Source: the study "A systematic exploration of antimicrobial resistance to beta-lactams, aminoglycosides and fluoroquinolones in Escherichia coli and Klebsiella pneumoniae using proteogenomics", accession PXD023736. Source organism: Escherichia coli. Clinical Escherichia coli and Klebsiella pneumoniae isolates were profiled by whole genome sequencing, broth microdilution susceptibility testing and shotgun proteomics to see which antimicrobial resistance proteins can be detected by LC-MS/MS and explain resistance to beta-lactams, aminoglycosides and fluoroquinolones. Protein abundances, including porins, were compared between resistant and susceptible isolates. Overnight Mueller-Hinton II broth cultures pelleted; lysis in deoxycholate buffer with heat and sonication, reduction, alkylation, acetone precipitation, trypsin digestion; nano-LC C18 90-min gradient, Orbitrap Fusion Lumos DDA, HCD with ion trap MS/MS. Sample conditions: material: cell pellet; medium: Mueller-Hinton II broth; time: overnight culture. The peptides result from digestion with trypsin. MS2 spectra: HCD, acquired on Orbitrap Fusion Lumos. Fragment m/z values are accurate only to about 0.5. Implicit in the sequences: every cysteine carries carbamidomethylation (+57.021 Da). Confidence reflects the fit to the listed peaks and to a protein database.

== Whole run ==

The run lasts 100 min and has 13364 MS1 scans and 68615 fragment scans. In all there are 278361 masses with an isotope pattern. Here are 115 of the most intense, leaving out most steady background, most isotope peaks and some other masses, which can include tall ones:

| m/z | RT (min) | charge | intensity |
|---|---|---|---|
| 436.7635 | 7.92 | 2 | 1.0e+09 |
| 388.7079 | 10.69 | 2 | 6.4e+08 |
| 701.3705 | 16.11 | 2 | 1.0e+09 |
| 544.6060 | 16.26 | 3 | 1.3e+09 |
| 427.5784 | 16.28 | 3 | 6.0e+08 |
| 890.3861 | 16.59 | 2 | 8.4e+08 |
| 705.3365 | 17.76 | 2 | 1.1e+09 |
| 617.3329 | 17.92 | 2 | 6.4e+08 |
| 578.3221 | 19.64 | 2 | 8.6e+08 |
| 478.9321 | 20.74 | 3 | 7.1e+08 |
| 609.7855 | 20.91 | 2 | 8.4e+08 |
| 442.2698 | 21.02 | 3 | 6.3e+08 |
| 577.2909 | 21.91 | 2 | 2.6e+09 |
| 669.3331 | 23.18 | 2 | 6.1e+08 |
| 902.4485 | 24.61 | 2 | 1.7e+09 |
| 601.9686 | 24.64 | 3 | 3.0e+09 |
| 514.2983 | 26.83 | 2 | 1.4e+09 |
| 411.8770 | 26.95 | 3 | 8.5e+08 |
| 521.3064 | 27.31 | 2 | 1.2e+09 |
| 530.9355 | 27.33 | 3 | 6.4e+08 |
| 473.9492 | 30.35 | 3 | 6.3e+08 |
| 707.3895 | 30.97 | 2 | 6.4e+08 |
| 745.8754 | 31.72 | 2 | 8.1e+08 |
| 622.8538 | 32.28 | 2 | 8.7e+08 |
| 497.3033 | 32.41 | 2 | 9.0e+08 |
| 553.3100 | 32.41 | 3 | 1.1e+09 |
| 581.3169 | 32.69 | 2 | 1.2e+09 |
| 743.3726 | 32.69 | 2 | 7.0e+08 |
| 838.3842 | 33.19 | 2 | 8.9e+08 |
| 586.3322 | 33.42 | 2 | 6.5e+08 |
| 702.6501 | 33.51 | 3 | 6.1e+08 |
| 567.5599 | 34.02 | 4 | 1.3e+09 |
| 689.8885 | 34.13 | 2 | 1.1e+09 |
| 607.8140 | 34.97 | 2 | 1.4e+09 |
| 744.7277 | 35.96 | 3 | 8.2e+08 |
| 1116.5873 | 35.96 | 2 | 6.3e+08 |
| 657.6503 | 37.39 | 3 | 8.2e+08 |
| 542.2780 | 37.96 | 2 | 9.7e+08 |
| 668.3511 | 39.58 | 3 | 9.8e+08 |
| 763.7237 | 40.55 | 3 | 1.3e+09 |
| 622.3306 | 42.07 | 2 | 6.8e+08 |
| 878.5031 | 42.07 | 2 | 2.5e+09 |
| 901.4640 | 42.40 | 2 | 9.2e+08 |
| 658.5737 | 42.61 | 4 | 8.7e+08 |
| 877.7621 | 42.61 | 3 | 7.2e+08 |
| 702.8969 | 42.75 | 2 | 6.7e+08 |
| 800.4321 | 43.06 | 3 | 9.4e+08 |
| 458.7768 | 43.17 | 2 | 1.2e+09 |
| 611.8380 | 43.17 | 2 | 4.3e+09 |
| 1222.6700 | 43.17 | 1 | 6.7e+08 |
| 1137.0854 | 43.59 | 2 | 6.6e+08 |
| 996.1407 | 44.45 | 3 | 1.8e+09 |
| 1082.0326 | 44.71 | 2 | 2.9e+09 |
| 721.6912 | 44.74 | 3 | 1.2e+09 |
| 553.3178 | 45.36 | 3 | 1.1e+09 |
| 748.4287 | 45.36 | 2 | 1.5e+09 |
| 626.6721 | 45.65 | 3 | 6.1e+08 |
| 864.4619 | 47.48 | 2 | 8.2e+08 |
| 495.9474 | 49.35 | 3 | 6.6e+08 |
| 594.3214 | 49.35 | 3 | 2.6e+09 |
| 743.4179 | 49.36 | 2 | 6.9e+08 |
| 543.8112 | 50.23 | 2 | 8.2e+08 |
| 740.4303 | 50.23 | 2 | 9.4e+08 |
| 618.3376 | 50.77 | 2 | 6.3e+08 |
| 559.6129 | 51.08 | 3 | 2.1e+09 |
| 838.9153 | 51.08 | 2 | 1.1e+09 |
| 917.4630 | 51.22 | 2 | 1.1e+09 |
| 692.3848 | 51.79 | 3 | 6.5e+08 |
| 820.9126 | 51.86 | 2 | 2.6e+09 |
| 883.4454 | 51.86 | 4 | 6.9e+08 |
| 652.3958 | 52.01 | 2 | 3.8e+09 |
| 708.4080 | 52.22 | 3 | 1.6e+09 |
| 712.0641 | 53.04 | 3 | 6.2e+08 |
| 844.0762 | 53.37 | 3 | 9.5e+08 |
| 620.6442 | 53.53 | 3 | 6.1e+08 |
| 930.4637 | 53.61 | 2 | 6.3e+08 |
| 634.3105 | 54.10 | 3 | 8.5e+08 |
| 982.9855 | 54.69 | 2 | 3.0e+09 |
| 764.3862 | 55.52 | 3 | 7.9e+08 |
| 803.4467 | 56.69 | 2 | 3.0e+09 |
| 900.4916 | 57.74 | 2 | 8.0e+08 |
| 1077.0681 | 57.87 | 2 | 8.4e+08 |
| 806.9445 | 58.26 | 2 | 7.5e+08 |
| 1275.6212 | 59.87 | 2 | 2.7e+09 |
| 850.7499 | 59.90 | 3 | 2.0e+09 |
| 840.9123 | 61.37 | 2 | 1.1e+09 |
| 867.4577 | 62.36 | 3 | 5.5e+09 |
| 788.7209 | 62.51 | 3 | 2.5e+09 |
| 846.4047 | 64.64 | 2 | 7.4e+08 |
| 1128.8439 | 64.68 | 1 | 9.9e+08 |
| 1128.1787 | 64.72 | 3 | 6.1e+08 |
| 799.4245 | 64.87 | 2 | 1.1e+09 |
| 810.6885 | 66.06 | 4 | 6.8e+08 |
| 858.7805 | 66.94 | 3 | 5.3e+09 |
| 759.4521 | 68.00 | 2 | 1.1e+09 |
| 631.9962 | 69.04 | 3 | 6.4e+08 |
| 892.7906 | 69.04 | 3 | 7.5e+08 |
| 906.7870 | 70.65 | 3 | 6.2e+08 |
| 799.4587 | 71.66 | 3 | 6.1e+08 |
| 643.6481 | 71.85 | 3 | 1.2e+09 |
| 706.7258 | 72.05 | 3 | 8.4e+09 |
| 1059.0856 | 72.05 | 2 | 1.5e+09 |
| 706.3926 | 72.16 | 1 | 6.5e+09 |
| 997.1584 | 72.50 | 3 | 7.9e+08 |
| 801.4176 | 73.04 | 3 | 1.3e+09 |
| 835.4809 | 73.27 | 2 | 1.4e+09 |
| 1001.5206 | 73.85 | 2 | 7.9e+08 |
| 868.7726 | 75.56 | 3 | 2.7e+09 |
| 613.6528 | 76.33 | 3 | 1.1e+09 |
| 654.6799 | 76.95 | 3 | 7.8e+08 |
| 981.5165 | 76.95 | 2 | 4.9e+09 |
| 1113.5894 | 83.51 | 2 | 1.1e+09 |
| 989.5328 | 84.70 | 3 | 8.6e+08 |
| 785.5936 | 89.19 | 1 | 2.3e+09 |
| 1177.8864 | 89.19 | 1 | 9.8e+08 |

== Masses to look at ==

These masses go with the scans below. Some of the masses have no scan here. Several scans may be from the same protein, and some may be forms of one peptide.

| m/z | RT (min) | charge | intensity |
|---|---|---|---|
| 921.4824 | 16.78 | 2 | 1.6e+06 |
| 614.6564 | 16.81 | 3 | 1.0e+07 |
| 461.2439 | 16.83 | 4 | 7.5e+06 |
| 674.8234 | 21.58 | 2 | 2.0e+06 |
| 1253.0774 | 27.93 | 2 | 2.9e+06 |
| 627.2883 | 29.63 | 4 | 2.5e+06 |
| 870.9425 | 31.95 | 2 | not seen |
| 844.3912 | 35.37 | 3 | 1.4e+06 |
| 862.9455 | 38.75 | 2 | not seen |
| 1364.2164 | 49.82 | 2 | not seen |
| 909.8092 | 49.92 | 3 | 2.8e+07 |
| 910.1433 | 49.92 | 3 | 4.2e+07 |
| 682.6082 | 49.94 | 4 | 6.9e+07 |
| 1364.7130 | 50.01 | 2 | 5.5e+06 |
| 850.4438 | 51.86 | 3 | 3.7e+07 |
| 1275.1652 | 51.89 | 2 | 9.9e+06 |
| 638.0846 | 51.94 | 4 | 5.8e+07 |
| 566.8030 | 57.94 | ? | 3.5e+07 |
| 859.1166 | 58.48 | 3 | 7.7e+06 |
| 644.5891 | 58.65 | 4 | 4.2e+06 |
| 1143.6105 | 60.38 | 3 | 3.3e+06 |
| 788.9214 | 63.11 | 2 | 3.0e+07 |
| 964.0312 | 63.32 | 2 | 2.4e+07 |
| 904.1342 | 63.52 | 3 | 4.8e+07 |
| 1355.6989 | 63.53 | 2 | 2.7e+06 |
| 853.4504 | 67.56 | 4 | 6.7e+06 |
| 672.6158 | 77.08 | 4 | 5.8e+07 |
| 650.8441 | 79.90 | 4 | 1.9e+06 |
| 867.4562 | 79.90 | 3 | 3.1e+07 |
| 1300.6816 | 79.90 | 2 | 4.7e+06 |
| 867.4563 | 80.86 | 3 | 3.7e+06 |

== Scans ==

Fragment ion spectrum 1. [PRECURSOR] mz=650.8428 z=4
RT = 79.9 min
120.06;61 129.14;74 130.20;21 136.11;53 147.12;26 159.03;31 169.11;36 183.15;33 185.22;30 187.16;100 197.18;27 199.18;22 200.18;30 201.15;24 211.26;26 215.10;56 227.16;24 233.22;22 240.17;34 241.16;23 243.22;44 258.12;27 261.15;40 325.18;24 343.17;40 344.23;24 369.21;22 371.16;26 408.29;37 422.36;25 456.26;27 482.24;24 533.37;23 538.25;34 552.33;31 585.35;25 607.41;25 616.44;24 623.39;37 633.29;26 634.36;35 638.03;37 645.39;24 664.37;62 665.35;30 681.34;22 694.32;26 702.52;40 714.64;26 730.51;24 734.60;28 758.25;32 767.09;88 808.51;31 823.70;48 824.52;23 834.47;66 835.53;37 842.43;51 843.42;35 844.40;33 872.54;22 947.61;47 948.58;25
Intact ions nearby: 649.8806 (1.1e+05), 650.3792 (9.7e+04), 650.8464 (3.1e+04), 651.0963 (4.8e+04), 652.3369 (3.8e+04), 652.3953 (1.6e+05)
Fragment matches: 147.12 y1 +K, 261.15 y3 +GG, 408.29 y4 +F, 607.41 y6 +AQ, 664.37 y7 +G, 834.47 y9 +GL, 947.61 y10 +L, 638.03 y13(2+) +AQK, 702.52 y14(2+) +E, 767.09 y15(2+) +E, 823.70 y16(2+) +L, 215.10 b2 +DV, 343.17 b3 +Q, 456.26 b4 +L, 585.35 b5 +E, 842.43 b7 +QE, 129.14 y1-H2O, 243.22 y3-H2O, 197.18 b2-H2O, 325.18 b3-H2O, 187.16 a2, 120.06 imm. F, 665.35 y7 M+1, 835.53 y9 M+1, 843.42 b7 M+1, 948.58 y10 M+1
Shortlist: {"DVQLEQELLEEAQKLGLGAQFGGK": "99%"}
Source protein: Fumarate hydratase class I, anaerobic (fumB, P14407)

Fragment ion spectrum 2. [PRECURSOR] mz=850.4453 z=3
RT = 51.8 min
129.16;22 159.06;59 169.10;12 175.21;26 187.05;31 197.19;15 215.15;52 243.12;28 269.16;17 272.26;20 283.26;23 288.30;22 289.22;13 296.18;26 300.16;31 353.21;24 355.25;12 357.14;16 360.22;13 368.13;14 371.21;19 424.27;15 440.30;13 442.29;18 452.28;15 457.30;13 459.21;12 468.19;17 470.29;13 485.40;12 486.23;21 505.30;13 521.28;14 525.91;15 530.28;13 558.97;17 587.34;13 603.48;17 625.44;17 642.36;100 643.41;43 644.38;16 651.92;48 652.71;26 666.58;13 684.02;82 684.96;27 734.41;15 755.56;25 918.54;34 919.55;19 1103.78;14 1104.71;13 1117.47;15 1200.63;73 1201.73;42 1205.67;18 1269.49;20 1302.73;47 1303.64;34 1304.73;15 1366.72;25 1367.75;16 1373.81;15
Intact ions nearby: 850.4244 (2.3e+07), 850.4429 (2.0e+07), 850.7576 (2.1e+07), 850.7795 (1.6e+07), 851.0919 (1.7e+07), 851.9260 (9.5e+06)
Fragment matches: 175.21 y1 +R, 288.30 y2 +L, 642.36 y5 +PQE, 755.56 y6 +I, 918.54 y7 +Y, 1200.63 y10 +PGQ, 187.05 b2 +EG, 300.16 b3 +I, 486.23 b4 +W, 485.40 b8(2+), 169.10 b2-H2O, 468.19 b4-H2O, 666.58 b11-H2O(2+), 272.26 a3, 159.06 imm. W, 643.41 y5 M+1, 919.55 y7 M+1, 1201.73 y10 M+1
Shortlist: {"EGIWIEKLEHNPGQYIPQELR": "99%"}
Source protein: Fumarate hydratase class I, anaerobic (fumB, P14407)

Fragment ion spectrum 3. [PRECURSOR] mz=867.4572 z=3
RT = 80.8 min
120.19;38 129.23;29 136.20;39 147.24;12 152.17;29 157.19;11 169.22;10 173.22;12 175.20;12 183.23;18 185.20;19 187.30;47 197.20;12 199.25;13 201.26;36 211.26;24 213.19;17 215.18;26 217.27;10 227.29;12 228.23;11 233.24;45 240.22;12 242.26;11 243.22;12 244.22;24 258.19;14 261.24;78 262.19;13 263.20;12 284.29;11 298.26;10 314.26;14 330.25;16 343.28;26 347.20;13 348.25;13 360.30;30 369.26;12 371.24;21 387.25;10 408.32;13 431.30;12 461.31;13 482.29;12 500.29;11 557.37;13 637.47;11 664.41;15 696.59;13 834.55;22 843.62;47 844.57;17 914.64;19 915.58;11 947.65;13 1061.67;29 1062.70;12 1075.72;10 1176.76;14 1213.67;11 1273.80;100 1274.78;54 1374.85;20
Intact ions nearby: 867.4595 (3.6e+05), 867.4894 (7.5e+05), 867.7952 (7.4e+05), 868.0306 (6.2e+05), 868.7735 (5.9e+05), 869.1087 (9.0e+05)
The same neutral mass as scan 1, at another charge. Recurring here: that scan's b2, b3, y1, y3, y4, y7, y9 and y10.
Fragment matches: 147.24 y1 +K, 261.24 y3 +GG, 408.32 y4 +F, 664.41 y7 +GAQ, 834.55 y9 +GL, 947.65 y10 +L, 1075.72 y11 +K, 215.18 b2 +DV, 343.28 b3 +Q, 129.23 y1-H2O, 243.22 y3-H2O, 244.22 y3-NH3, 197.20 b2-H2O, 187.30 a2, 557.37 a5, 120.19 imm. F
Shortlist: {"DVQLEQELLEEAQKLGLGAQFGGK": "90%"}
Source protein: Fumarate hydratase class I, anaerobic (fumB, P14407)

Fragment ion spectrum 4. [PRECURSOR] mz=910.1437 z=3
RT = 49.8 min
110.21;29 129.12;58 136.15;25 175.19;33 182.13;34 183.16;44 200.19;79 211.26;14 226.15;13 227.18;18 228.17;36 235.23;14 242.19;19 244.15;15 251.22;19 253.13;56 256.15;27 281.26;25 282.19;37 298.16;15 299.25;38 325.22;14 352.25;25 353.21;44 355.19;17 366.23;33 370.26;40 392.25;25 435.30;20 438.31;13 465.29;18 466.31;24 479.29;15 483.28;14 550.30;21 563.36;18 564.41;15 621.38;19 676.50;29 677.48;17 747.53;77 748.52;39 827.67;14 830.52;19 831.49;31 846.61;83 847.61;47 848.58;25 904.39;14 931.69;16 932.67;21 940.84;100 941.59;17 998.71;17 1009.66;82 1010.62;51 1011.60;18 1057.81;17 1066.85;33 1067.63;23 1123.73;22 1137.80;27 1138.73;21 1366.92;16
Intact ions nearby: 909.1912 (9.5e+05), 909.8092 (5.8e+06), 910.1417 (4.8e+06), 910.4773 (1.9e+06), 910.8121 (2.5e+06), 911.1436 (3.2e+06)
Fragment matches: 175.19 y1 +R, 435.30 y3 +FL, 563.36 y4 +Q, 676.50 y5 +L, 747.53 y6 +A, 846.61 y7 +V, 1009.66 y8 +Y, 1137.80 y9 +K, 1366.92 y11 +ND, 827.67 y14(2+) +ASE, 940.84 y16(2+) +PE, 1066.85 y18(2+) +HD, 228.17 b2 +QV, 299.25 b3 +A, 370.26 b4 +A, 483.28 b5 +I, 242.19 b5(2+), 931.69 y16-H2O(2+), 1057.81 y18-H2O(2+), 211.26 b2-NH3, 281.26 b3-H2O, 352.25 b4-H2O, 353.21 b4-NH3, 465.29 b5-H2O, 466.31 b5-NH3, 830.52 b8-H2O, 831.49 b8-NH3, 932.67 b17-H2O(2+), 200.19 a2, 282.19 y4(2+) or b3-NH3, 110.21 imm. H, 136.15 imm. Y, 847.61 y7 M+1, 1010.62 y8 M+1, 1138.73 y9 M+1
Shortlist: {"QVAAILHDPEASENDKYVALQFLR picked at isotope +1": "85%"}
Source protein: Fumarate hydratase class I, anaerobic (fumB, P14407)

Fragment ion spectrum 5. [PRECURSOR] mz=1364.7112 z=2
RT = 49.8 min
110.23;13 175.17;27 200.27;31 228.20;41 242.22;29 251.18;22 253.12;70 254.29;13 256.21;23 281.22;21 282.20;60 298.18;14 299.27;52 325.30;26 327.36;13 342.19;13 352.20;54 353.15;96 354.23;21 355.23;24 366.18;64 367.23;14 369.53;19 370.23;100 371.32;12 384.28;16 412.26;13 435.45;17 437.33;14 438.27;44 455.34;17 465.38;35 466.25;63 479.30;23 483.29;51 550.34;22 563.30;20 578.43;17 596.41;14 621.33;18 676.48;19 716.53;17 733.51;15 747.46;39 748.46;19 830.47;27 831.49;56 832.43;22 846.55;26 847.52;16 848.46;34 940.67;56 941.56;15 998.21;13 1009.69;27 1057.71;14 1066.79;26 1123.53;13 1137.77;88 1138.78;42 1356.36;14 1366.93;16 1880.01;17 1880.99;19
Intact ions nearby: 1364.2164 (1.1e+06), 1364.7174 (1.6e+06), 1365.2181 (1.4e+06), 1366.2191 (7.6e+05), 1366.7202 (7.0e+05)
Fragment matches: 175.17 y1 +R, 435.45 y3 +FL, 563.30 y4 +Q, 676.48 y5 +L, 747.46 y6 +A, 846.55 y7 +V, 1009.69 y8 +Y, 1137.77 y9 +K, 1366.93 y11 +ND, 1880.01 y16, 940.67 y16(2+), 998.21 y17(2+) +D, 1066.79 y18(2+) +H, 228.20 b2 +QV, 299.27 b3 +A, 370.23 b4 +A, 483.29 b5 +I, 596.41 b6 +L, 733.51 b7 +H, 848.46 b8 +D, 281.22 b3-H2O, 282.20 b3-NH3, 352.20 b4-H2O, 353.15 b4-NH3, 465.38 b5-H2O, 466.25 b5-NH3, 578.43 b6-H2O, 716.53 b7-NH3, 830.47 b8-H2O, 831.49 b8-NH3, 200.27 a2, 342.19 a4, 455.34 a5, 1057.71 b10-NH3 or y18-H2O(2+), 110.23 imm. H, 354.23 b4-NH3 M+1, 371.32 b4 M+1, 832.43 b8-NH3 M+1, 847.52 y7 M+1, 1138.78 y9 M+1, 1880.99 y16 M+1
Shortlist: {"QVAAILHDPEASENDKYVALQFLR picked at isotope +1": "99%"}
Source protein: Fumarate hydratase class I, anaerobic (fumB, P14407)

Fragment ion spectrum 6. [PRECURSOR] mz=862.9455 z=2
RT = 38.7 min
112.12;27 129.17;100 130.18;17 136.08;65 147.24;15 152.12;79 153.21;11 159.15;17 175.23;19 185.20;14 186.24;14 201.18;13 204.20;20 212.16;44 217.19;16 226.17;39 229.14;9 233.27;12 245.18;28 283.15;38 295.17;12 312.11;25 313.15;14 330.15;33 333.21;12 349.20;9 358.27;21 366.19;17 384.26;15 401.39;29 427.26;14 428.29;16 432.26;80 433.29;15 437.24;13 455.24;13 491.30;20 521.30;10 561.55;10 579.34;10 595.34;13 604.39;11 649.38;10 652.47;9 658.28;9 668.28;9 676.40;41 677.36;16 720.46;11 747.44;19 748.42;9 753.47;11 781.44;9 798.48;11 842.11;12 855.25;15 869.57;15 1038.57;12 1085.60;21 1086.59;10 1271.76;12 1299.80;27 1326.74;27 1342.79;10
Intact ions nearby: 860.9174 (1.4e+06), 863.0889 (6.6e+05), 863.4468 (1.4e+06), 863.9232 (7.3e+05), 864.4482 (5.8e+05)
Fragment matches: 147.24 y1 +K, 204.20 y2 +G, 432.26 y4 +PM, 579.34 y5 +F, 676.40 y6 +P, 747.44 y7 +A, 1038.57 y9 +YQ, 330.15 b3 +SNK, 427.26 b4 +P, 129.17 y1-H2O, 186.24 y2-H2O, 312.11 b3-H2O, 136.08 imm. Y, 433.29 y4 M+1, 677.36 y6 M+1, 748.42 y7 M+1
Shortlist: {"SNKPFIYQAPFPMGK": "99%"}
Source protein: Fumarate hydratase class I, anaerobic (fumB, P14407)

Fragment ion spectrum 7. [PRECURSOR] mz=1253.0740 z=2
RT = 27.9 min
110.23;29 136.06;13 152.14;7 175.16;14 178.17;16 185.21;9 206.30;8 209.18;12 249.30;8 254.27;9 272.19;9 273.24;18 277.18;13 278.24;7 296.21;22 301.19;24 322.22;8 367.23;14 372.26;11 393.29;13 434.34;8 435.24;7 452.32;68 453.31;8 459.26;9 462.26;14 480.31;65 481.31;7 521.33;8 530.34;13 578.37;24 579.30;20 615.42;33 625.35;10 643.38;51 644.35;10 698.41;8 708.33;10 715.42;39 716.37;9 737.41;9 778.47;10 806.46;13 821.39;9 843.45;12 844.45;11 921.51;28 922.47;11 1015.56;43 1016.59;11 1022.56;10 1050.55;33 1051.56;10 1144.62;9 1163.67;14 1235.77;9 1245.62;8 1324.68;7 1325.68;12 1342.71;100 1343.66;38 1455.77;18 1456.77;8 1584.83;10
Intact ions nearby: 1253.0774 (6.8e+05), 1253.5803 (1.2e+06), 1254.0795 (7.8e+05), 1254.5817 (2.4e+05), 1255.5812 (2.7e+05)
Fragment matches: 175.16 y1 +R, 322.22 y2 +F, 393.29 y3 +A, 521.33 y4 +Q, 578.37 y5 +G, 715.42 y6 +H, 844.45 y7 +E, 1015.56 y9 +GN, 1144.62 y10 +E, 1245.62 y11 +T, 1342.71 y12 +P, 1455.77 y13 +L, 1584.83 y14 +E, 185.21 b2 +LA, 272.19 b3 +S, 480.31 b5 +AH, 643.38 b6 +Y, 806.46 b7 +Y, 921.51 b8 +D, 1050.55 b9 +E, 1163.67 b10 +L, 698.41 y6-NH3, 1324.68 y12-H2O, 1325.68 y12-NH3, 254.27 b3-H2O, 462.26 b5-H2O, 625.35 b6-H2O, 452.32 a5, 615.42 a6, 778.47 a7, 1022.56 a9, 110.23 imm. H, 136.06 imm. Y, 481.31 b5 M+1, 644.35 b6 M+1, 716.37 y6 M+1, 922.47 b8 M+1, 1016.59 y9 M+1, 1051.56 b9 M+1, 1343.66 y12 M+1, 1456.77 y13 M+1
Shortlist: {"LASAHYYDELPTEGNEHGQAFR": "99%"}
Source protein: Fumarate hydratase class I, anaerobic (fumB, P14407)

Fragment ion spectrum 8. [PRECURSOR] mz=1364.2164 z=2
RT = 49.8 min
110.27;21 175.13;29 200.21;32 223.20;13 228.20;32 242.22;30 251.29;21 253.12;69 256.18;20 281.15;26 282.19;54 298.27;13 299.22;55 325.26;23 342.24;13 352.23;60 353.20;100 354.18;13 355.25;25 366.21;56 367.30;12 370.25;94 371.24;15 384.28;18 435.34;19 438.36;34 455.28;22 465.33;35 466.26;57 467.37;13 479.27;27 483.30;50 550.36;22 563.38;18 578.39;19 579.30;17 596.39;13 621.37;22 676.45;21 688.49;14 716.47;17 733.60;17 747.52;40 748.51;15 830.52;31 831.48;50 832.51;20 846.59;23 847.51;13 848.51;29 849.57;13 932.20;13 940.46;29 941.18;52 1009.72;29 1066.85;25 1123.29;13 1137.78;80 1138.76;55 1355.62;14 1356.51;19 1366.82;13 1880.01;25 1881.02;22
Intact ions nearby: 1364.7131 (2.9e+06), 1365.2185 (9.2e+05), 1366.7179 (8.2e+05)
Fragment matches: 175.13 y1 +R, 435.34 y3 +FL, 563.38 y4 +Q, 676.45 y5 +L, 747.52 y6 +A, 846.59 y7 +V, 1009.72 y8 +Y, 1137.78 y9 +K, 1366.82 y11 +ND, 1880.01 y16, 940.46 y16(2+), 1066.85 y18(2+) +HD, 1123.29 y19(2+) +L, 228.20 b2 +QV, 299.22 b3 +A, 370.25 b4 +A, 483.30 b5 +I, 596.39 b6 +L, 733.60 b7 +H, 848.51 b8 +D, 281.15 b3-H2O, 282.19 b3-NH3, 352.23 b4-H2O, 353.20 b4-NH3, 465.33 b5-H2O, 466.26 b5-NH3, 578.39 b6-H2O, 716.47 b7-NH3, 830.52 b8-H2O, 831.48 b8-NH3, 200.21 a2, 342.24 a4, 455.28 a5, 110.27 imm. H, 354.18 b4-NH3 M+1, 371.24 b4 M+1, 467.37 b5-NH3 M+1, 748.51 y6 M+1, 832.51 b8-NH3 M+1, 847.51 y7 M+1, 849.57 b8 M+1, 1138.76 y9 M+1, 1881.02 y16 M+1
Shortlist: {"QVAAILHDPEASENDKYVALQFLR": "99%"}
Source protein: Fumarate hydratase class I, anaerobic (fumB, P14407)

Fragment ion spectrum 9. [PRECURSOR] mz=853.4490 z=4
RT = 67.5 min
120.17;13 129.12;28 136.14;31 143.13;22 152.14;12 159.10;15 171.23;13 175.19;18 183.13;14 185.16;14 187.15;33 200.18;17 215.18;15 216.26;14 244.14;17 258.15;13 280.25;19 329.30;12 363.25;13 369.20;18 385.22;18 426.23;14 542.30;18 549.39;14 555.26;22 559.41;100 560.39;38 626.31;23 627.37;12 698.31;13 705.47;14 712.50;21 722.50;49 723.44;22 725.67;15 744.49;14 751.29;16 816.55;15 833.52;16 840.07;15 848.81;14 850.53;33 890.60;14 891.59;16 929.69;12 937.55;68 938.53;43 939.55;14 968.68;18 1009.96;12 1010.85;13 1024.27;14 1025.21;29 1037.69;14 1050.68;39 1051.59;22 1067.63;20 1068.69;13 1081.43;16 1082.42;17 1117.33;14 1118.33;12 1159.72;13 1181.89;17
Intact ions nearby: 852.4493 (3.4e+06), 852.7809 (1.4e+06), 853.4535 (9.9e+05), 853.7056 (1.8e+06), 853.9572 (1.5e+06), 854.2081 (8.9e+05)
Fragment matches: 175.19 y1 +R, 363.25 y3 +ST, 559.41 y5 +PV, 280.25 y5(2+), 722.50 y6 +Y, 850.53 y7 +Q, 937.55 y8 +S, 1050.68 y9 +L, 183.13 b2 +(-17.03)-QA, 369.20 b4 +GE, 426.23 b5 +G, 555.26 b6 +E, 626.31 b7 +A, 1067.63 b11, 840.07 b16(2+), 968.68 b18(2+) +KE, 1025.21 b19(2+) +I, 1117.33 b21(2+) +LA, 705.47 y6-NH3, 833.52 y7-NH3, 136.14 imm. Y, 560.39 y5 M+1, 627.37 b7 M+1, 723.44 y6 M+1, 938.53 y8 M+1, 1051.59 y9 M+1, 1068.69 b11 M+1
Shortlist: {"(-17.03)-QAGEGEAVKVDLNRPMKEILAQLSQYPVSTR": "99%"}
Source protein: Fumarate hydratase class I, anaerobic (fumB, P14407)

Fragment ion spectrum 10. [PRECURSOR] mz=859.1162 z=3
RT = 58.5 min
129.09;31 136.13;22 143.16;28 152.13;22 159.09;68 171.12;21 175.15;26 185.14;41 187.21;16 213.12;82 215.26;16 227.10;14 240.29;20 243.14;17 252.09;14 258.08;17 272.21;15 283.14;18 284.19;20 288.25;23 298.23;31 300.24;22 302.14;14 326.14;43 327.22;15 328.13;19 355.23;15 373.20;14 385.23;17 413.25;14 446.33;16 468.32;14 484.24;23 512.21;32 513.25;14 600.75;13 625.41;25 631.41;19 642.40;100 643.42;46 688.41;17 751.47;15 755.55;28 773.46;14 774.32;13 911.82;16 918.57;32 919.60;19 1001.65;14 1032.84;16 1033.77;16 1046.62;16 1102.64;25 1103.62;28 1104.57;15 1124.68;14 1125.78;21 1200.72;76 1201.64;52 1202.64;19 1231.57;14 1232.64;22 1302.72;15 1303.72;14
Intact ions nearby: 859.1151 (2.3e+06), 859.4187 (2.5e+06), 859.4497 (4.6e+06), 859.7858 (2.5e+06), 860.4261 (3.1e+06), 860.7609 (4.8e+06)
Against scan 2, this peptide measures about 26.01 Da heavier. Shared peaks include that scan's y1, y2, y5, y6, y7 and y10. Moved by the same mass: that scan's b2 to 213.12, b3 to 326.14, b4 to 512.21.
Fragment matches: 175.15 y1 +R, 288.25 y2 +L, 642.40 y5 +PQE, 755.55 y6 +I, 918.57 y7 +Y, 1046.62 y8 +Q, 1103.62 y9 +G, 1200.72 y10 +P, 600.75 y10(2+), 911.82 y15(2+), 1032.84 y17(2+) +IE, 1125.78 y18(2+) +W, 213.12 b2 +(+26.02)-EG, 326.14 b3 +I, 512.21 b4 +W, 625.41 b5 +I, 1124.68 b9, 631.41 b10(2+) +H, 688.41 b11(2+) +N, 185.14 a2, 298.23 a3, 136.13 imm. Y, 159.09 imm. W, 513.25 b4 M+1, 643.42 y5 M+1, 919.60 y7 M+1, 1104.57 y9 M+1, 1201.64 y10 M+1
Shortlist: {"(+26.02)-EGIWIEKLEHNPGQYIPQELR": "90%"}
Source protein: Fumarate hydratase class I, anaerobic (fumB, P14407)

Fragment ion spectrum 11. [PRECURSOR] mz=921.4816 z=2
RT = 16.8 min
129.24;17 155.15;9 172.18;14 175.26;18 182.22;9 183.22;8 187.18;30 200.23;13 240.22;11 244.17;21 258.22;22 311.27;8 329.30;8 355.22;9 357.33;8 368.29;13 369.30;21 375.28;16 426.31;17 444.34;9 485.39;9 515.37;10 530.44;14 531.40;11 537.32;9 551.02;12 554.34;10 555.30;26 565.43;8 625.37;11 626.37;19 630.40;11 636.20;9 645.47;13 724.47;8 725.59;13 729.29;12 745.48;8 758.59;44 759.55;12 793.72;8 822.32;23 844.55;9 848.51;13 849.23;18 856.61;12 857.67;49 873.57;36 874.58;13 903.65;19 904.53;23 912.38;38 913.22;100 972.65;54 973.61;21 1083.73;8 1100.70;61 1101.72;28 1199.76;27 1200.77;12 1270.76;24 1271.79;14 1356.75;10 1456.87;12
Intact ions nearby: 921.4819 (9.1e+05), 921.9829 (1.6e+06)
Fragment matches: 375.28 y3 +PMK, 531.40 y4 +R, 645.47 y5 +N, 758.59 y6 +L, 873.57 y7 +D, 972.65 y8 +V, 1100.70 y9 +K, 551.02 y9(2+), 1199.76 y10 +V, 1270.76 y11 +A, 636.20 y11(2+), 1456.87 y13 +GE, 793.72 y14(2+) +E, 857.67 y16(2+) +AG, 200.23 b2 +QA, 485.39 b10(2+), 129.24 y1-H2O, 357.33 y3-H2O, 182.22 b2-H2O, 240.22 b3-NH3, 368.29 b4-H2O, 369.30 b4-NH3, 426.31 b5-NH3, 554.34 b6-H2O, 555.30 b6-NH3, 625.37 b7-H2O, 626.37 b7-NH3, 724.47 b8-H2O, 172.18 a2, 848.51 b16(2+) or y16-H2O(2+), 912.38 prec-H2O(2+), 759.55 y6 M+1, 874.58 y7 M+1, 973.61 y8 M+1, 1101.72 y9 M+1, 1200.77 y10 M+1, 1271.79 y11 M+1
Shortlist: {"QAGEGEAVKVDLNRPMK": "99%"}
Source protein: Fumarate hydratase class I, anaerobic (fumB, P14407)

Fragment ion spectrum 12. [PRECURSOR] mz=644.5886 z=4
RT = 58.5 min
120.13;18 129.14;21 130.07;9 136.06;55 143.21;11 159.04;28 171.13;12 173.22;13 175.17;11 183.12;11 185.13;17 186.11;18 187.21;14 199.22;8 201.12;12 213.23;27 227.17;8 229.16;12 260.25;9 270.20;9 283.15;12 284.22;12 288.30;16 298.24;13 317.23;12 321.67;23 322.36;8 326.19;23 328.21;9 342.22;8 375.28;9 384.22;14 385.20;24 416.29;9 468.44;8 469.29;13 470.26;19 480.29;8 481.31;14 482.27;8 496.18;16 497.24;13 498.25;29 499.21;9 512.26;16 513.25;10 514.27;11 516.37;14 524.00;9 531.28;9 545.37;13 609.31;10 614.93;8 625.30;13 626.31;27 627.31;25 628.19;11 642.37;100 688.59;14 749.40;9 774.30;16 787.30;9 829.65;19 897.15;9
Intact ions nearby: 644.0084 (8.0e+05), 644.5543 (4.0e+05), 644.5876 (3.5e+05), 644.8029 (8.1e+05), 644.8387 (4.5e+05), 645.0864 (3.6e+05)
Same neutral mass as scan 10, in a different charge state and at about the same time. Recurring here: scan 10's b3, b4, b5, b11(2+), y1, y2 and y5.
Fragment matches: 175.17 y1 +R, 288.30 y2 +L, 545.37 y4 +QE, 642.37 y5 +P, 524.00 y8(2+) +QYI, 326.19 b3 +(+26.02)-EGI, 512.26 b4 +W, 625.30 b5 +I, 498.25 b8(2+) +EKL, 688.59 b11(2+) +EHN, 829.65 b14(2+) +PGQ, 270.20 y2-H2O, 185.13 a2, 298.24 a3, 136.06 imm. Y, 159.04 imm. W
Shortlist: {"(+26.02)-EGIWIEKLEHNPGQYIPQELR": "85%"}
Source protein: Fumarate hydratase class I, anaerobic (fumB, P14407)

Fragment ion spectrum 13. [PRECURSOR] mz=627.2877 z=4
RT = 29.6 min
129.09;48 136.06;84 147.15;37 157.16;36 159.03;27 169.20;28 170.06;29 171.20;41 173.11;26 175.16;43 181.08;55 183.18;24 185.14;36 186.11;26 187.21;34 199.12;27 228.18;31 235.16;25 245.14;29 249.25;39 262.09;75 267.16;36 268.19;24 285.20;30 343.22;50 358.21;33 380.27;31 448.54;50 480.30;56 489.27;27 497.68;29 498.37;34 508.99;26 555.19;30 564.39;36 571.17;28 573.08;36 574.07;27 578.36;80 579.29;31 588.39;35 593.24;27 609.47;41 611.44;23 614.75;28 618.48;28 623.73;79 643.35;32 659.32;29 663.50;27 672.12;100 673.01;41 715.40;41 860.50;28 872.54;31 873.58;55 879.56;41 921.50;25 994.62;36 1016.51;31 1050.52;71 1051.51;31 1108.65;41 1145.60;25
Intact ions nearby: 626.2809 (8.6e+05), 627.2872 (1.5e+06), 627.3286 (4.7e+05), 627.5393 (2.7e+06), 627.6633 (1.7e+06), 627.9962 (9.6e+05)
Relative to scan 7, the neutral mass is about 0.99 Da heavier. Recurring here: scan 7's b2, b5, b6, b8, b9, y1, y5 and y6.
Fragment matches: 175.16 y1 +R, 578.36 y5, 715.40 y6 +H, 358.21 y6(2+), 1016.51 y9 +GN(+0.98)E, 508.99 y9(2+), 623.73 y11(2+) +TE, 185.14 b2 +LA, 343.22 b4 +SA, 480.30 b5 +H, 643.35 b6 +Y, 921.50 b8 +YD, 1050.52 b9 +E, 663.50 y12-H2O(2+), 157.16 a2 or y1-H2O, 1145.60 y10 or b10-H2O, 136.06 imm. Y, 579.29 y5 M+1, 1051.51 b9 M+1
Shortlist: {"LASAHYYDELPTEGN(+0.98)EHGQAFR": "90%"}
Source protein: Fumarate hydratase class I, anaerobic (fumB, P14407)

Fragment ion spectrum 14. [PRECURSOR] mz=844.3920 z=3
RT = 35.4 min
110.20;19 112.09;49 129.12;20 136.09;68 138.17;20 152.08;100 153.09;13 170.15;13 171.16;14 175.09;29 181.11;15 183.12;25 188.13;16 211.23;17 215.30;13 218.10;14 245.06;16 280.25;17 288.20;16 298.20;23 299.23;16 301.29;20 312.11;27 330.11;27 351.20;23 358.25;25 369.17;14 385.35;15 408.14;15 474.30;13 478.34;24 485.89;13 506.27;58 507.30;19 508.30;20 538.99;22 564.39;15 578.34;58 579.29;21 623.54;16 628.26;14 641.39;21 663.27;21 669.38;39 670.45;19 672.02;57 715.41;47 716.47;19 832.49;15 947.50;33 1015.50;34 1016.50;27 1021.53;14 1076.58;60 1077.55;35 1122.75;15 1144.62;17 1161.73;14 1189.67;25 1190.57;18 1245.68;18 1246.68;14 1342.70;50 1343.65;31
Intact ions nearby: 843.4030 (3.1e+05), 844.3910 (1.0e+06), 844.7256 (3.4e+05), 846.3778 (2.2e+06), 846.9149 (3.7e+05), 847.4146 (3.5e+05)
Relative to scan 7, the neutral mass is about 26.02 Da heavier. The peaks in common include that scan's y1, y5, y6, y9, y10, y11 and y12. Moved by the same mass: scan 7's b2 to 211.23, b3 to 298.20, b5 to 506.27, b6 to 669.38, b7 to 832.49.
Fragment matches: 175.09 y1 +R, 578.34 y5, 715.41 y6 +H, 358.25 y6(2+), 1015.50 y9 +GNE, 508.30 y9(2+), 1144.62 y10 +E, 1245.68 y11 +T, 623.54 y11(2+), 1342.70 y12 +P, 672.02 y12(2+), 211.23 b2 +(+26.02)-LA, 298.20 b3 +S, 369.17 b4 +A, 506.27 b5 +H, 669.38 b6 +Y, 832.49 b7 +Y, 947.50 b8 +D, 474.30 b8(2+), 1076.58 b9 +E, 538.99 b9(2+), 1189.67 b10 +L, 280.25 b3-H2O, 351.20 b4-H2O, 112.09 a1, 183.12 a2, 478.34 a5, 641.39 a6, 110.20 imm. H, 136.09 imm. Y, 507.30 b5 M+1, 579.29 y5 M+1, 670.45 b6 M+1, 716.47 y6 M+1, 1016.50 y9 M+1, 1077.55 b9 M+1, 1190.57 b10 M+1, 1246.68 y11 M+1, 1343.65 y12 M+1
Shortlist: {"(+26.02)-LASAHYYDELPTEGNEHGQAFR": "90%"}
Source protein: Fumarate hydratase class I, anaerobic (fumB, P14407)

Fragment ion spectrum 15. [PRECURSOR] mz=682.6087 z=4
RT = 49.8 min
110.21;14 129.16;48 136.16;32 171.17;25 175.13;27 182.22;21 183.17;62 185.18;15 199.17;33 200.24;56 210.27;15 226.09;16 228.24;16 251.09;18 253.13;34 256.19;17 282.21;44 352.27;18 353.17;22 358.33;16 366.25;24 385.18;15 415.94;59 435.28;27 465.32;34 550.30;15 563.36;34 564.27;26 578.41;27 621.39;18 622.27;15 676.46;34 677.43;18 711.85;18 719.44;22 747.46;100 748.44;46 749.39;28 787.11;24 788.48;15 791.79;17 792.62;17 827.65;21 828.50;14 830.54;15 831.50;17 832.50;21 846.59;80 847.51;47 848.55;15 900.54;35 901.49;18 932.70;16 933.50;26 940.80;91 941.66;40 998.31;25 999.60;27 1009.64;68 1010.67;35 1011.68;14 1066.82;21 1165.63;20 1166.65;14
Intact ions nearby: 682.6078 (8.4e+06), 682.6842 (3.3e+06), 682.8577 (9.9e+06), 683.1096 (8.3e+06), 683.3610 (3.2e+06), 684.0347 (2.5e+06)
The same neutral mass as scan 8, at another charge and at about the same time. Shared peaks include scan 8's y3, y4, y5, y6, y7, y8, y16(2+) and y18(2+).
Fragment matches: 175.13 y1 +R, 435.28 y3 +FL, 563.36 y4 +Q, 676.46 y5 +L, 747.46 y6 +A, 846.59 y7 +V, 1009.64 y8 +Y, 791.79 y13(2+), 827.65 y14(2+) +A, 940.80 y16(2+) +PE, 998.31 y17(2+) +D, 1066.82 y18(2+) +H, 228.24 b2 +QV, 352.27 b4-H2O, 353.17 b4-NH3, 465.32 b5-H2O, 578.41 b6-H2O, 830.54 b8-H2O, 831.50 b8-NH3, 932.70 b17-H2O(2+), 200.24 a2, 282.21 y4(2+) or b3-NH3, 787.11 b15-H2O(2+) or y20(3+), 110.21 imm. H, 136.16 imm. Y, 677.43 y5 M+1, 847.51 y7 M+1, 1010.67 y8 M+1
Shortlist: {"QVAAILHDPEASENDKYVALQFLR": "99%"}
Source protein: Fumarate hydratase class I, anaerobic (fumB, P14407)

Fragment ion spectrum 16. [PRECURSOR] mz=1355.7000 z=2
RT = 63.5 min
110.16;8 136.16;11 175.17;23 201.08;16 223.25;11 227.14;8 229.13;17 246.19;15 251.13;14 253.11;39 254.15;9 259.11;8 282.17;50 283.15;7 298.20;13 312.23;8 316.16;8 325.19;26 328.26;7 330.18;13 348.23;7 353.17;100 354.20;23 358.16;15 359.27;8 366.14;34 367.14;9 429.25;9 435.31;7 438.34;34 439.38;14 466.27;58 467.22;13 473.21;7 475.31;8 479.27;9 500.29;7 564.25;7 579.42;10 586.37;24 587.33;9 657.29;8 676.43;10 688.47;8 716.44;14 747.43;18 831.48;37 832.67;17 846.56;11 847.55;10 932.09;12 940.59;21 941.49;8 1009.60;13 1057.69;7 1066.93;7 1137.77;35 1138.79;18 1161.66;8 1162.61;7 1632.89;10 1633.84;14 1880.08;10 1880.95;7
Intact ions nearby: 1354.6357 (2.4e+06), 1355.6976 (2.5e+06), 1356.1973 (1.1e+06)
Relative to scan 15, this peptide measures about 17.02 Da lighter. Recurring here: that scan's y1, y3, y5, y6, y7, y8 and y16(2+).
Fragment matches: 175.17 y1 +R, 435.31 y3 +FL, 676.43 y5 +LQ, 747.43 y6 +A, 846.56 y7 +V, 1009.60 y8 +Y, 1137.77 y9 +K, 1880.08 y16, 940.59 y16(2+), 282.17 b3 +(-17.03)-QVA, 353.17 b4 +A, 466.27 b5 +I, 579.42 b6 +L, 716.44 b7 +H, 831.48 b8 +D, 325.19 a4, 438.34 a5, 688.47 a7, 110.16 imm. H, 136.16 imm. Y, 354.20 b4 M+1, 467.22 b5 M+1, 832.67 b8 M+1, 1138.79 y9 M+1, 1880.95 y16 M+1
Shortlist: {"(-17.03)-QVAAILHDPEASENDKYVALQFLR": "99%"}
Source protein: Fumarate hydratase class I, anaerobic (fumB, P14407)

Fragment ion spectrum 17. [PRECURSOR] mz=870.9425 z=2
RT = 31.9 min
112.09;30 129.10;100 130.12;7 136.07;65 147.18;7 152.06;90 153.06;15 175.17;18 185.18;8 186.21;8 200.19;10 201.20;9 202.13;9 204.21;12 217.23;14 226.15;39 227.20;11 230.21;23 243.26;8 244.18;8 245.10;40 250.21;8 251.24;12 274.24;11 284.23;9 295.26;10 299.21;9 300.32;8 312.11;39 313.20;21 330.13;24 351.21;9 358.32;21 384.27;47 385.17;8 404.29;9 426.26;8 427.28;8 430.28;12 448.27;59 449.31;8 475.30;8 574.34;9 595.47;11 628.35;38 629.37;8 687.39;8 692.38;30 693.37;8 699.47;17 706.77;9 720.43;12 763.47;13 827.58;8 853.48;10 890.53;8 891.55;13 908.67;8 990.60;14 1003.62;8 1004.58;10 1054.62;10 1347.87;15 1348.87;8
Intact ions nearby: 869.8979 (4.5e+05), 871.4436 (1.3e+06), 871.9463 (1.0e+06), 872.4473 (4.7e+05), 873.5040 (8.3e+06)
Compared with scan 6, the neutral mass is about 15.99 Da heavier. Recurring here: scan 6's b3, y1 and y2. Moved by the same mass: that scan's y4 to 448.27, y5 to 595.47, y6 to 692.38, y7 to 763.47, y9 to 1054.62.
Fragment matches: 147.18 y1 +K, 204.21 y2 +G, 351.21 y3 +M(+15.99), 448.27 y4 +P, 595.47 y5 +F, 692.38 y6 +P, 763.47 y7 +A, 891.55 y8 +Q, 1054.62 y9 +Y, 706.77 y12(2+) +PFI, 827.58 y14(2+) +NK, 330.13 b3 +SNK, 574.34 b5 +PF, 687.39 b6 +I, 129.10 y1-H2O, 430.28 y4-H2O, 185.18 b2-NH3, 312.11 b3-H2O, 136.07 imm. Y, 449.31 y4 M+1, 693.37 y6 M+1
Shortlist: {"SNKPFIYQAPFPM(+15.99)GK": "99%"}
Source protein: Fumarate hydratase class I, anaerobic (fumB, P14407)

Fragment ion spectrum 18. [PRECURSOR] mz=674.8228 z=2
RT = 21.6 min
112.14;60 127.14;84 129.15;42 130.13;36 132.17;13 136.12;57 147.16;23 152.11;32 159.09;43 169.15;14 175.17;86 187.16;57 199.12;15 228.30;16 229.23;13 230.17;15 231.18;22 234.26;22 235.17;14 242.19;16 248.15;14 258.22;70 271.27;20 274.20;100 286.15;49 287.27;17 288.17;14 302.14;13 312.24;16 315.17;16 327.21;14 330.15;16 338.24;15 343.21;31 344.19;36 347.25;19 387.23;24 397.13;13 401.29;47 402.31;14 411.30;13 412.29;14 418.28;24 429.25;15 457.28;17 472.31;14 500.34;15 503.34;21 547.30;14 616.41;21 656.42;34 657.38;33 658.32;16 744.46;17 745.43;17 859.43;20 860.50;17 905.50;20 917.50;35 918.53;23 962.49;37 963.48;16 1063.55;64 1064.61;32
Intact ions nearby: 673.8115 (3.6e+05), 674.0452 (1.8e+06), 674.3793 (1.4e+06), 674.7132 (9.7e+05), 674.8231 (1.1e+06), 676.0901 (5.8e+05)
Fragment matches: 147.16 y1 +K, 234.26 y2 +S, 347.25 y3 +L, 418.28 y4 +A, 547.30 y5 +E, 905.50 y9, 962.49 y10 +G, 1063.55 y11 +T, 286.15 b2 +VW, 387.23 b3 +T, 129.15 y1-H2O, 401.29 y4-NH3, 258.22 a2, 159.09 imm. W, 402.31 y4-NH3 M+1, 963.48 y10 M+1, 1064.61 y11 M+1
Shortlist: {"VWTGGGDEEALSK": "99%"}
Source protein: a variant or close relative of Fumarate hydratase class I, anaerobic (fumB, P14407)

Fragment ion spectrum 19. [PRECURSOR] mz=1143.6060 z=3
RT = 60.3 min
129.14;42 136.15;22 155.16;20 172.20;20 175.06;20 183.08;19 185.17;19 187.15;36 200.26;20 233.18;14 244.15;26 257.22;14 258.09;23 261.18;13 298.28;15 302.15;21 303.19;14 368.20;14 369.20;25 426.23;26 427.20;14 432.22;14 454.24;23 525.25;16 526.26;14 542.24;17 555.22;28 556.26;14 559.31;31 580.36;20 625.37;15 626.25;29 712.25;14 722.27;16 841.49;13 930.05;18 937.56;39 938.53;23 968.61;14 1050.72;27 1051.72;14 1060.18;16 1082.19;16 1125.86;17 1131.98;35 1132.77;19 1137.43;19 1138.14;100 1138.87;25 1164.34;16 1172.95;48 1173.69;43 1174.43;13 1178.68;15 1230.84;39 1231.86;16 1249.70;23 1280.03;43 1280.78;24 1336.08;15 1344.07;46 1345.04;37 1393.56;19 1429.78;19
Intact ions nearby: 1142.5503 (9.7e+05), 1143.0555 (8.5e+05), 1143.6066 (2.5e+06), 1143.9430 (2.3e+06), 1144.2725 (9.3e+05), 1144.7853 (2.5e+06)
Against scan 9, the neutral mass is about 18.03 Da heavier. Recurring here: scan 9's y1, y5, y6, y8 and y9.
Fragment matches: 175.06 y1 +R, 559.31 y5, 722.27 y6 +Y, 937.56 y8 +SQ, 1050.72 y9 +L, 1178.68 y10 +Q, 1249.70 y11 +A, 1172.95 y20(2+), 1230.84 y21(2+) +D, 1280.03 y22(2+) +V, 1344.07 y23(2+) +K, 1429.78 y25(2+) +AV, 200.26 b2 +QA, 257.22 b3 +G, 129.14 b3(2+), 1164.34 y20-H2O(2+), 183.08 b2-NH3, 368.20 b4-H2O, 369.20 b4-NH3, 555.22 b6-NH3, 626.25 b7-NH3, 968.61 b18-H2O(2+), 172.20 a2, 625.37 b7-H2O or y11(2+), 136.15 imm. Y, 938.53 y8 M+1, 1051.72 y9 M+1
Shortlist: {"QAGEGEAVKVDLN(+0.98)RPMKEILAQLSQYPVSTR": "70%", "QAGEGEAVKVDLNRPMKEILAQLSQYPVSTR picked at isotope +1": "20%"}
The 1 Da shift has two readings: isotope or deamidation.
Source protein: Fumarate hydratase class I, anaerobic (fumB, P14407)

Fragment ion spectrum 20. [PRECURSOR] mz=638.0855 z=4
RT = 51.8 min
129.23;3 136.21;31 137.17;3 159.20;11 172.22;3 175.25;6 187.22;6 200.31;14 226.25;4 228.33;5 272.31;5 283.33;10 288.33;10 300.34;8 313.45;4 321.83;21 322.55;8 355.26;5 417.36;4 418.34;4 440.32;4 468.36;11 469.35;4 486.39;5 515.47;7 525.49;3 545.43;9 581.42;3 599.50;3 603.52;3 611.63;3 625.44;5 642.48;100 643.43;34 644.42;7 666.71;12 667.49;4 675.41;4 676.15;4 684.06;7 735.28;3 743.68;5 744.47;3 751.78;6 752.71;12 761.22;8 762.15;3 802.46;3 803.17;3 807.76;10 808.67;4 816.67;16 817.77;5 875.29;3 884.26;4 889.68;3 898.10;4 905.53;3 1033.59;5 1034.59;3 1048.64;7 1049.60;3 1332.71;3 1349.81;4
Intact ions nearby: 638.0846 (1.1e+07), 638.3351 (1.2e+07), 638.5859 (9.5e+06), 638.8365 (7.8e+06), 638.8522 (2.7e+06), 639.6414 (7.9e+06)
Same neutral mass as scan 2, at another charge and at about the same time. The peaks in common include scan 2's b2, b3, b4, y1, y2 and y5.
Fragment matches: 175.25 y1 +R, 288.33 y2 +L, 417.36 y3 +E, 545.43 y4 +Q, 642.48 y5 +P, 321.83 y5(2+), 187.22 b2 +EG, 300.34 b3 +I, 486.39 b4 +W, 599.50 b5 +I, 1349.81 b11, 675.41 b11(2+), 752.71 b13(2+) +PG, 816.67 b14(2+) +Q, 898.10 b15(2+) +Y, 625.44 y5-NH3, 468.36 b4-H2O, 581.42 b5-H2O, 666.71 b11-H2O(2+), 272.31 a3, 807.76 b14-H2O(2+) or y20(3+), 136.21 imm. Y, 159.20 imm. W, 469.35 b4-H2O M+1, 643.43 y5 M+1
Shortlist: {"EGIWIEKLEHNPGQYIPQELR": "99%"}
Source protein: Fumarate hydratase class I, anaerobic (fumB, P14407)

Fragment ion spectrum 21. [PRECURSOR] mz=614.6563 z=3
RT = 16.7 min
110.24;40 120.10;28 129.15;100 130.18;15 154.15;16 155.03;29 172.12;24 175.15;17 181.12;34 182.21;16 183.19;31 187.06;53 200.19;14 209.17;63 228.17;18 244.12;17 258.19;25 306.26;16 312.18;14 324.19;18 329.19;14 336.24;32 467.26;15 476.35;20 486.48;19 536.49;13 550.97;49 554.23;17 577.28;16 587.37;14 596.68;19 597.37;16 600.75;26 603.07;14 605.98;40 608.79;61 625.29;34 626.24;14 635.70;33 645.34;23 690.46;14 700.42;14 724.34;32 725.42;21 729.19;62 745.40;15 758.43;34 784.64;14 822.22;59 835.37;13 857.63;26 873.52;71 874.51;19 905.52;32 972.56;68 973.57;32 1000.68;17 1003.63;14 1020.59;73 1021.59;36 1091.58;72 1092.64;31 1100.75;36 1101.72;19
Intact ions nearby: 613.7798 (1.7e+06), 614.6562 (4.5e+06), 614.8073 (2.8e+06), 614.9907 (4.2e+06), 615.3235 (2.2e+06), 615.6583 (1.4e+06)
The same neutral mass as scan 11, at another charge and at about the same time. Recurring here: that scan's y5, y6, y7, y8, y9, y9(2+), y11(2+) and y16(2+).
Fragment matches: 645.34 y5, 758.43 y6 +L, 873.52 y7 +D, 972.56 y8 +V, 1100.75 y9 +K, 550.97 y9(2+), 600.75 y10(2+) +V, 635.70 y11(2+) +A, 700.42 y12(2+) +E, 729.19 y13(2+) +G, 822.22 y15(2+) +GE, 857.63 y16(2+) +A, 200.19 b2 +QA, 784.64 y14-H2O(2+), 554.23 b6-H2O, 625.29 b7-H2O, 476.35 b10-H2O(2+), 172.12 a2, 129.15 y1-H2O or b3(2+), 608.79 prec-H2O(3+), 626.24 b7-H2O M+1, 874.51 y7 M+1, 973.57 y8 M+1, 1101.72 y9 M+1
Shortlist: {"QAGEGEAVKVDLNRPMK": "99%"}
Source protein: Fumarate hydratase class I, anaerobic (fumB, P14407)

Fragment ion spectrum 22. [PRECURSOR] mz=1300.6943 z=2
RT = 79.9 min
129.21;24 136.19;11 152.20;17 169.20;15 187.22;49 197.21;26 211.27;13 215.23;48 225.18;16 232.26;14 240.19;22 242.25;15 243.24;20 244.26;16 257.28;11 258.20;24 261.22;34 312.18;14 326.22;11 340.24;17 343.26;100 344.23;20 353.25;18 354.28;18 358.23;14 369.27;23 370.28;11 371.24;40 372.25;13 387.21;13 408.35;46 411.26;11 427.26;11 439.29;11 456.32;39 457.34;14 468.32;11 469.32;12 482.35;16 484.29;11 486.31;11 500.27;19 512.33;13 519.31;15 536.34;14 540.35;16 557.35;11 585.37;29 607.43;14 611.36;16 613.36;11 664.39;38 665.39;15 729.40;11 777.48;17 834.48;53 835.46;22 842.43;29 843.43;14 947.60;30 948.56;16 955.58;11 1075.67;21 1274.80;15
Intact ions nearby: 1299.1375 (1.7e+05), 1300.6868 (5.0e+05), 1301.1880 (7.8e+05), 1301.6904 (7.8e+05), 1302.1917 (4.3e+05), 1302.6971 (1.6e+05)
Same neutral mass as scan 3, at another charge. The peaks in common include that scan's b2, b3, y3, y4, y7, y9, y10 and y11.
Fragment matches: 261.22 y3 +GGK, 408.35 y4 +F, 536.34 y5 +Q, 607.43 y6 +A, 664.39 y7 +G, 777.48 y8 +L, 834.48 y9 +G, 947.60 y10 +L, 1075.67 y11 +K, 1274.80 y13 +AQ, 215.23 b2 +DV, 343.26 b3 +Q, 456.32 b4 +L, 585.37 b5 +E, 842.43 b7 +QE, 955.58 b8 +L, 129.21 y1-H2O, 243.24 y3-H2O, 519.31 y5-NH3, 197.21 b2-H2O, 326.22 b3-NH3, 439.29 b4-NH3, 187.22 a2, 557.35 a5, 457.34 b4 M+1, 665.39 y7 M+1, 835.46 y9 M+1, 843.43 b7 M+1, 948.56 y10 M+1
Shortlist: {"DVQLEQELLEEAQKLGLGAQFGGK": "90%"}
Source protein: Fumarate hydratase class I, anaerobic (fumB, P14407)

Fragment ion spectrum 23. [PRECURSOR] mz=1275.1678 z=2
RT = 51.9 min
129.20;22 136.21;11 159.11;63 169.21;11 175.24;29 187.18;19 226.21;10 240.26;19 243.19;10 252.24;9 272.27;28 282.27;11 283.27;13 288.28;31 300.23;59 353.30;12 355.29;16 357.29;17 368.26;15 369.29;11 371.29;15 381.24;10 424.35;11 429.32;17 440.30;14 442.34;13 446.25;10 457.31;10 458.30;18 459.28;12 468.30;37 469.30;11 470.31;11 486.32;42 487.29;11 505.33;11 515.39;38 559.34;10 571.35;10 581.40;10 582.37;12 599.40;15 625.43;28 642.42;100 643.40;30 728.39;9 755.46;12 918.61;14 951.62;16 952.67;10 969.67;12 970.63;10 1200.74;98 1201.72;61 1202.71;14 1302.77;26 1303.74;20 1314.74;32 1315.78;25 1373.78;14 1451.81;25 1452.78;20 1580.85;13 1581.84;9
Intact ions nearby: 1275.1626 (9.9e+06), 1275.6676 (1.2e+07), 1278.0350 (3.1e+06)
Same neutral mass as scan 2, in a different charge state and at about the same time. Shared peaks include that scan's b3, b4, y1, y2, y5, y6, y7 and y10.
Fragment matches: 175.24 y1 +R, 288.28 y2 +L, 642.42 y5 +PQE, 755.46 y6 +I, 918.61 y7 +Y, 1200.74 y10 +PGQ, 1314.74 y11 +N, 1451.81 y12 +H, 1580.85 y13 +E, 187.18 b2 +EG, 300.23 b3 +I, 486.32 b4 +W, 599.40 b5 +I, 728.39 b6 +E, 969.67 b8 +KL, 625.43 y5-NH3, 169.21 b2-H2O, 282.27 b3-H2O, 468.30 b4-H2O, 581.40 b5-H2O, 582.37 b5-NH3, 951.62 b8-H2O, 272.27 a3, 458.30 a4, 571.35 a5, 136.21 imm. Y, 469.30 b4-H2O M+1, 487.29 b4 M+1, 643.40 y5 M+1, 1201.72 y10 M+1, 1315.78 y11 M+1, 1452.78 y12 M+1, 1581.84 y13 M+1
Shortlist: {"EGIWIEKLEHNPGQYIPQELR": "99%"}
Source protein: Fumarate hydratase class I, anaerobic (fumB, P14407)

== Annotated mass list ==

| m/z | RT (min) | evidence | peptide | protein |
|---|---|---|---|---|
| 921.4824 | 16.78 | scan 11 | QAGEGEAVKVDLNRPMK | fumB |
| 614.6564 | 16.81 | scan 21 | QAGEGEAVKVDLNRPMK | fumB |
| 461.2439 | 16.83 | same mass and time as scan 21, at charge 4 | QAGEGEAVKVDLNRPMK | fumB |
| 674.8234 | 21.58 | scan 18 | VWTGGGDEEALSK | a variant or close relative of fumB |
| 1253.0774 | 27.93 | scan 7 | LASAHYYDELPTEGNEHGQAFR | fumB |
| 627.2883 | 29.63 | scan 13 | LASAHYYDELPTEGN(+0.98)EHGQAFR | fumB |
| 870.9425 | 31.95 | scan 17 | SNKPFIYQAPFPM(+15.99)GK | fumB |
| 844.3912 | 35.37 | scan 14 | (+26.02)-LASAHYYDELPTEGNEHGQAFR | fumB |
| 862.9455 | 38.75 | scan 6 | SNKPFIYQAPFPMGK | fumB |
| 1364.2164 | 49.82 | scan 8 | QVAAILHDPEASENDKYVALQFLR | fumB |
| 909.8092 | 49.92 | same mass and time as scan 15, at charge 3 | QVAAILHDPEASENDKYVALQFLR | fumB |
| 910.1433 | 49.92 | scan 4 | QVAAILHDPEASENDKYVALQFLR picked at isotope +1 | fumB |
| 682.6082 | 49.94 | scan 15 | QVAAILHDPEASENDKYVALQFLR | fumB |
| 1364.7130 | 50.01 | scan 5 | QVAAILHDPEASENDKYVALQFLR picked at isotope +1 | fumB |
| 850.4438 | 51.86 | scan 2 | EGIWIEKLEHNPGQYIPQELR | fumB |
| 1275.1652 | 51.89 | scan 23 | EGIWIEKLEHNPGQYIPQELR | fumB |
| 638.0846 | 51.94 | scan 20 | EGIWIEKLEHNPGQYIPQELR | fumB |
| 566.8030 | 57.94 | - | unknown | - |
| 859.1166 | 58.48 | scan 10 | (+26.02)-EGIWIEKLEHNPGQYIPQELR | fumB |
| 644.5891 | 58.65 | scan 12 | (+26.02)-EGIWIEKLEHNPGQYIPQELR | fumB |
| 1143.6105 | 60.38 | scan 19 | QAGEGEAVKVDLN(+0.98)RPMKEILAQLSQYPVSTR (uncertain) | fumB |
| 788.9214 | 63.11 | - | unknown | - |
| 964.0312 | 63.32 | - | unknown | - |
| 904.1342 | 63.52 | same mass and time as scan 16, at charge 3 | (-17.03)-QVAAILHDPEASENDKYVALQFLR | fumB |
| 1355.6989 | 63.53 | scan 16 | (-17.03)-QVAAILHDPEASENDKYVALQFLR | fumB |
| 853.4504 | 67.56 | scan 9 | (-17.03)-QAGEGEAVKVDLNRPMKEILAQLSQYPVSTR | fumB |
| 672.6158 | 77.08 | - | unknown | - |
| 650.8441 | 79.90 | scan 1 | DVQLEQELLEEAQKLGLGAQFGGK | fumB |
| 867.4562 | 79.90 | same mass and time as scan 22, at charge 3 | DVQLEQELLEEAQKLGLGAQFGGK | fumB |
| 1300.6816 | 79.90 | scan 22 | DVQLEQELLEEAQKLGLGAQFGGK | fumB |
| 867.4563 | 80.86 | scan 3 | DVQLEQELLEEAQKLGLGAQFGGK | fumB |

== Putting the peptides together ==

- Scans 1, 2, 3, 4, 5, 6, 7, 8, 9, 10, 11, 12, 13, 14, 15, 16, 17, 18, 19, 20, 21, 22 and 23: 8 peptides of Fumarate hydratase class I, anaerobic (fumB, P14407) or of its close relatives.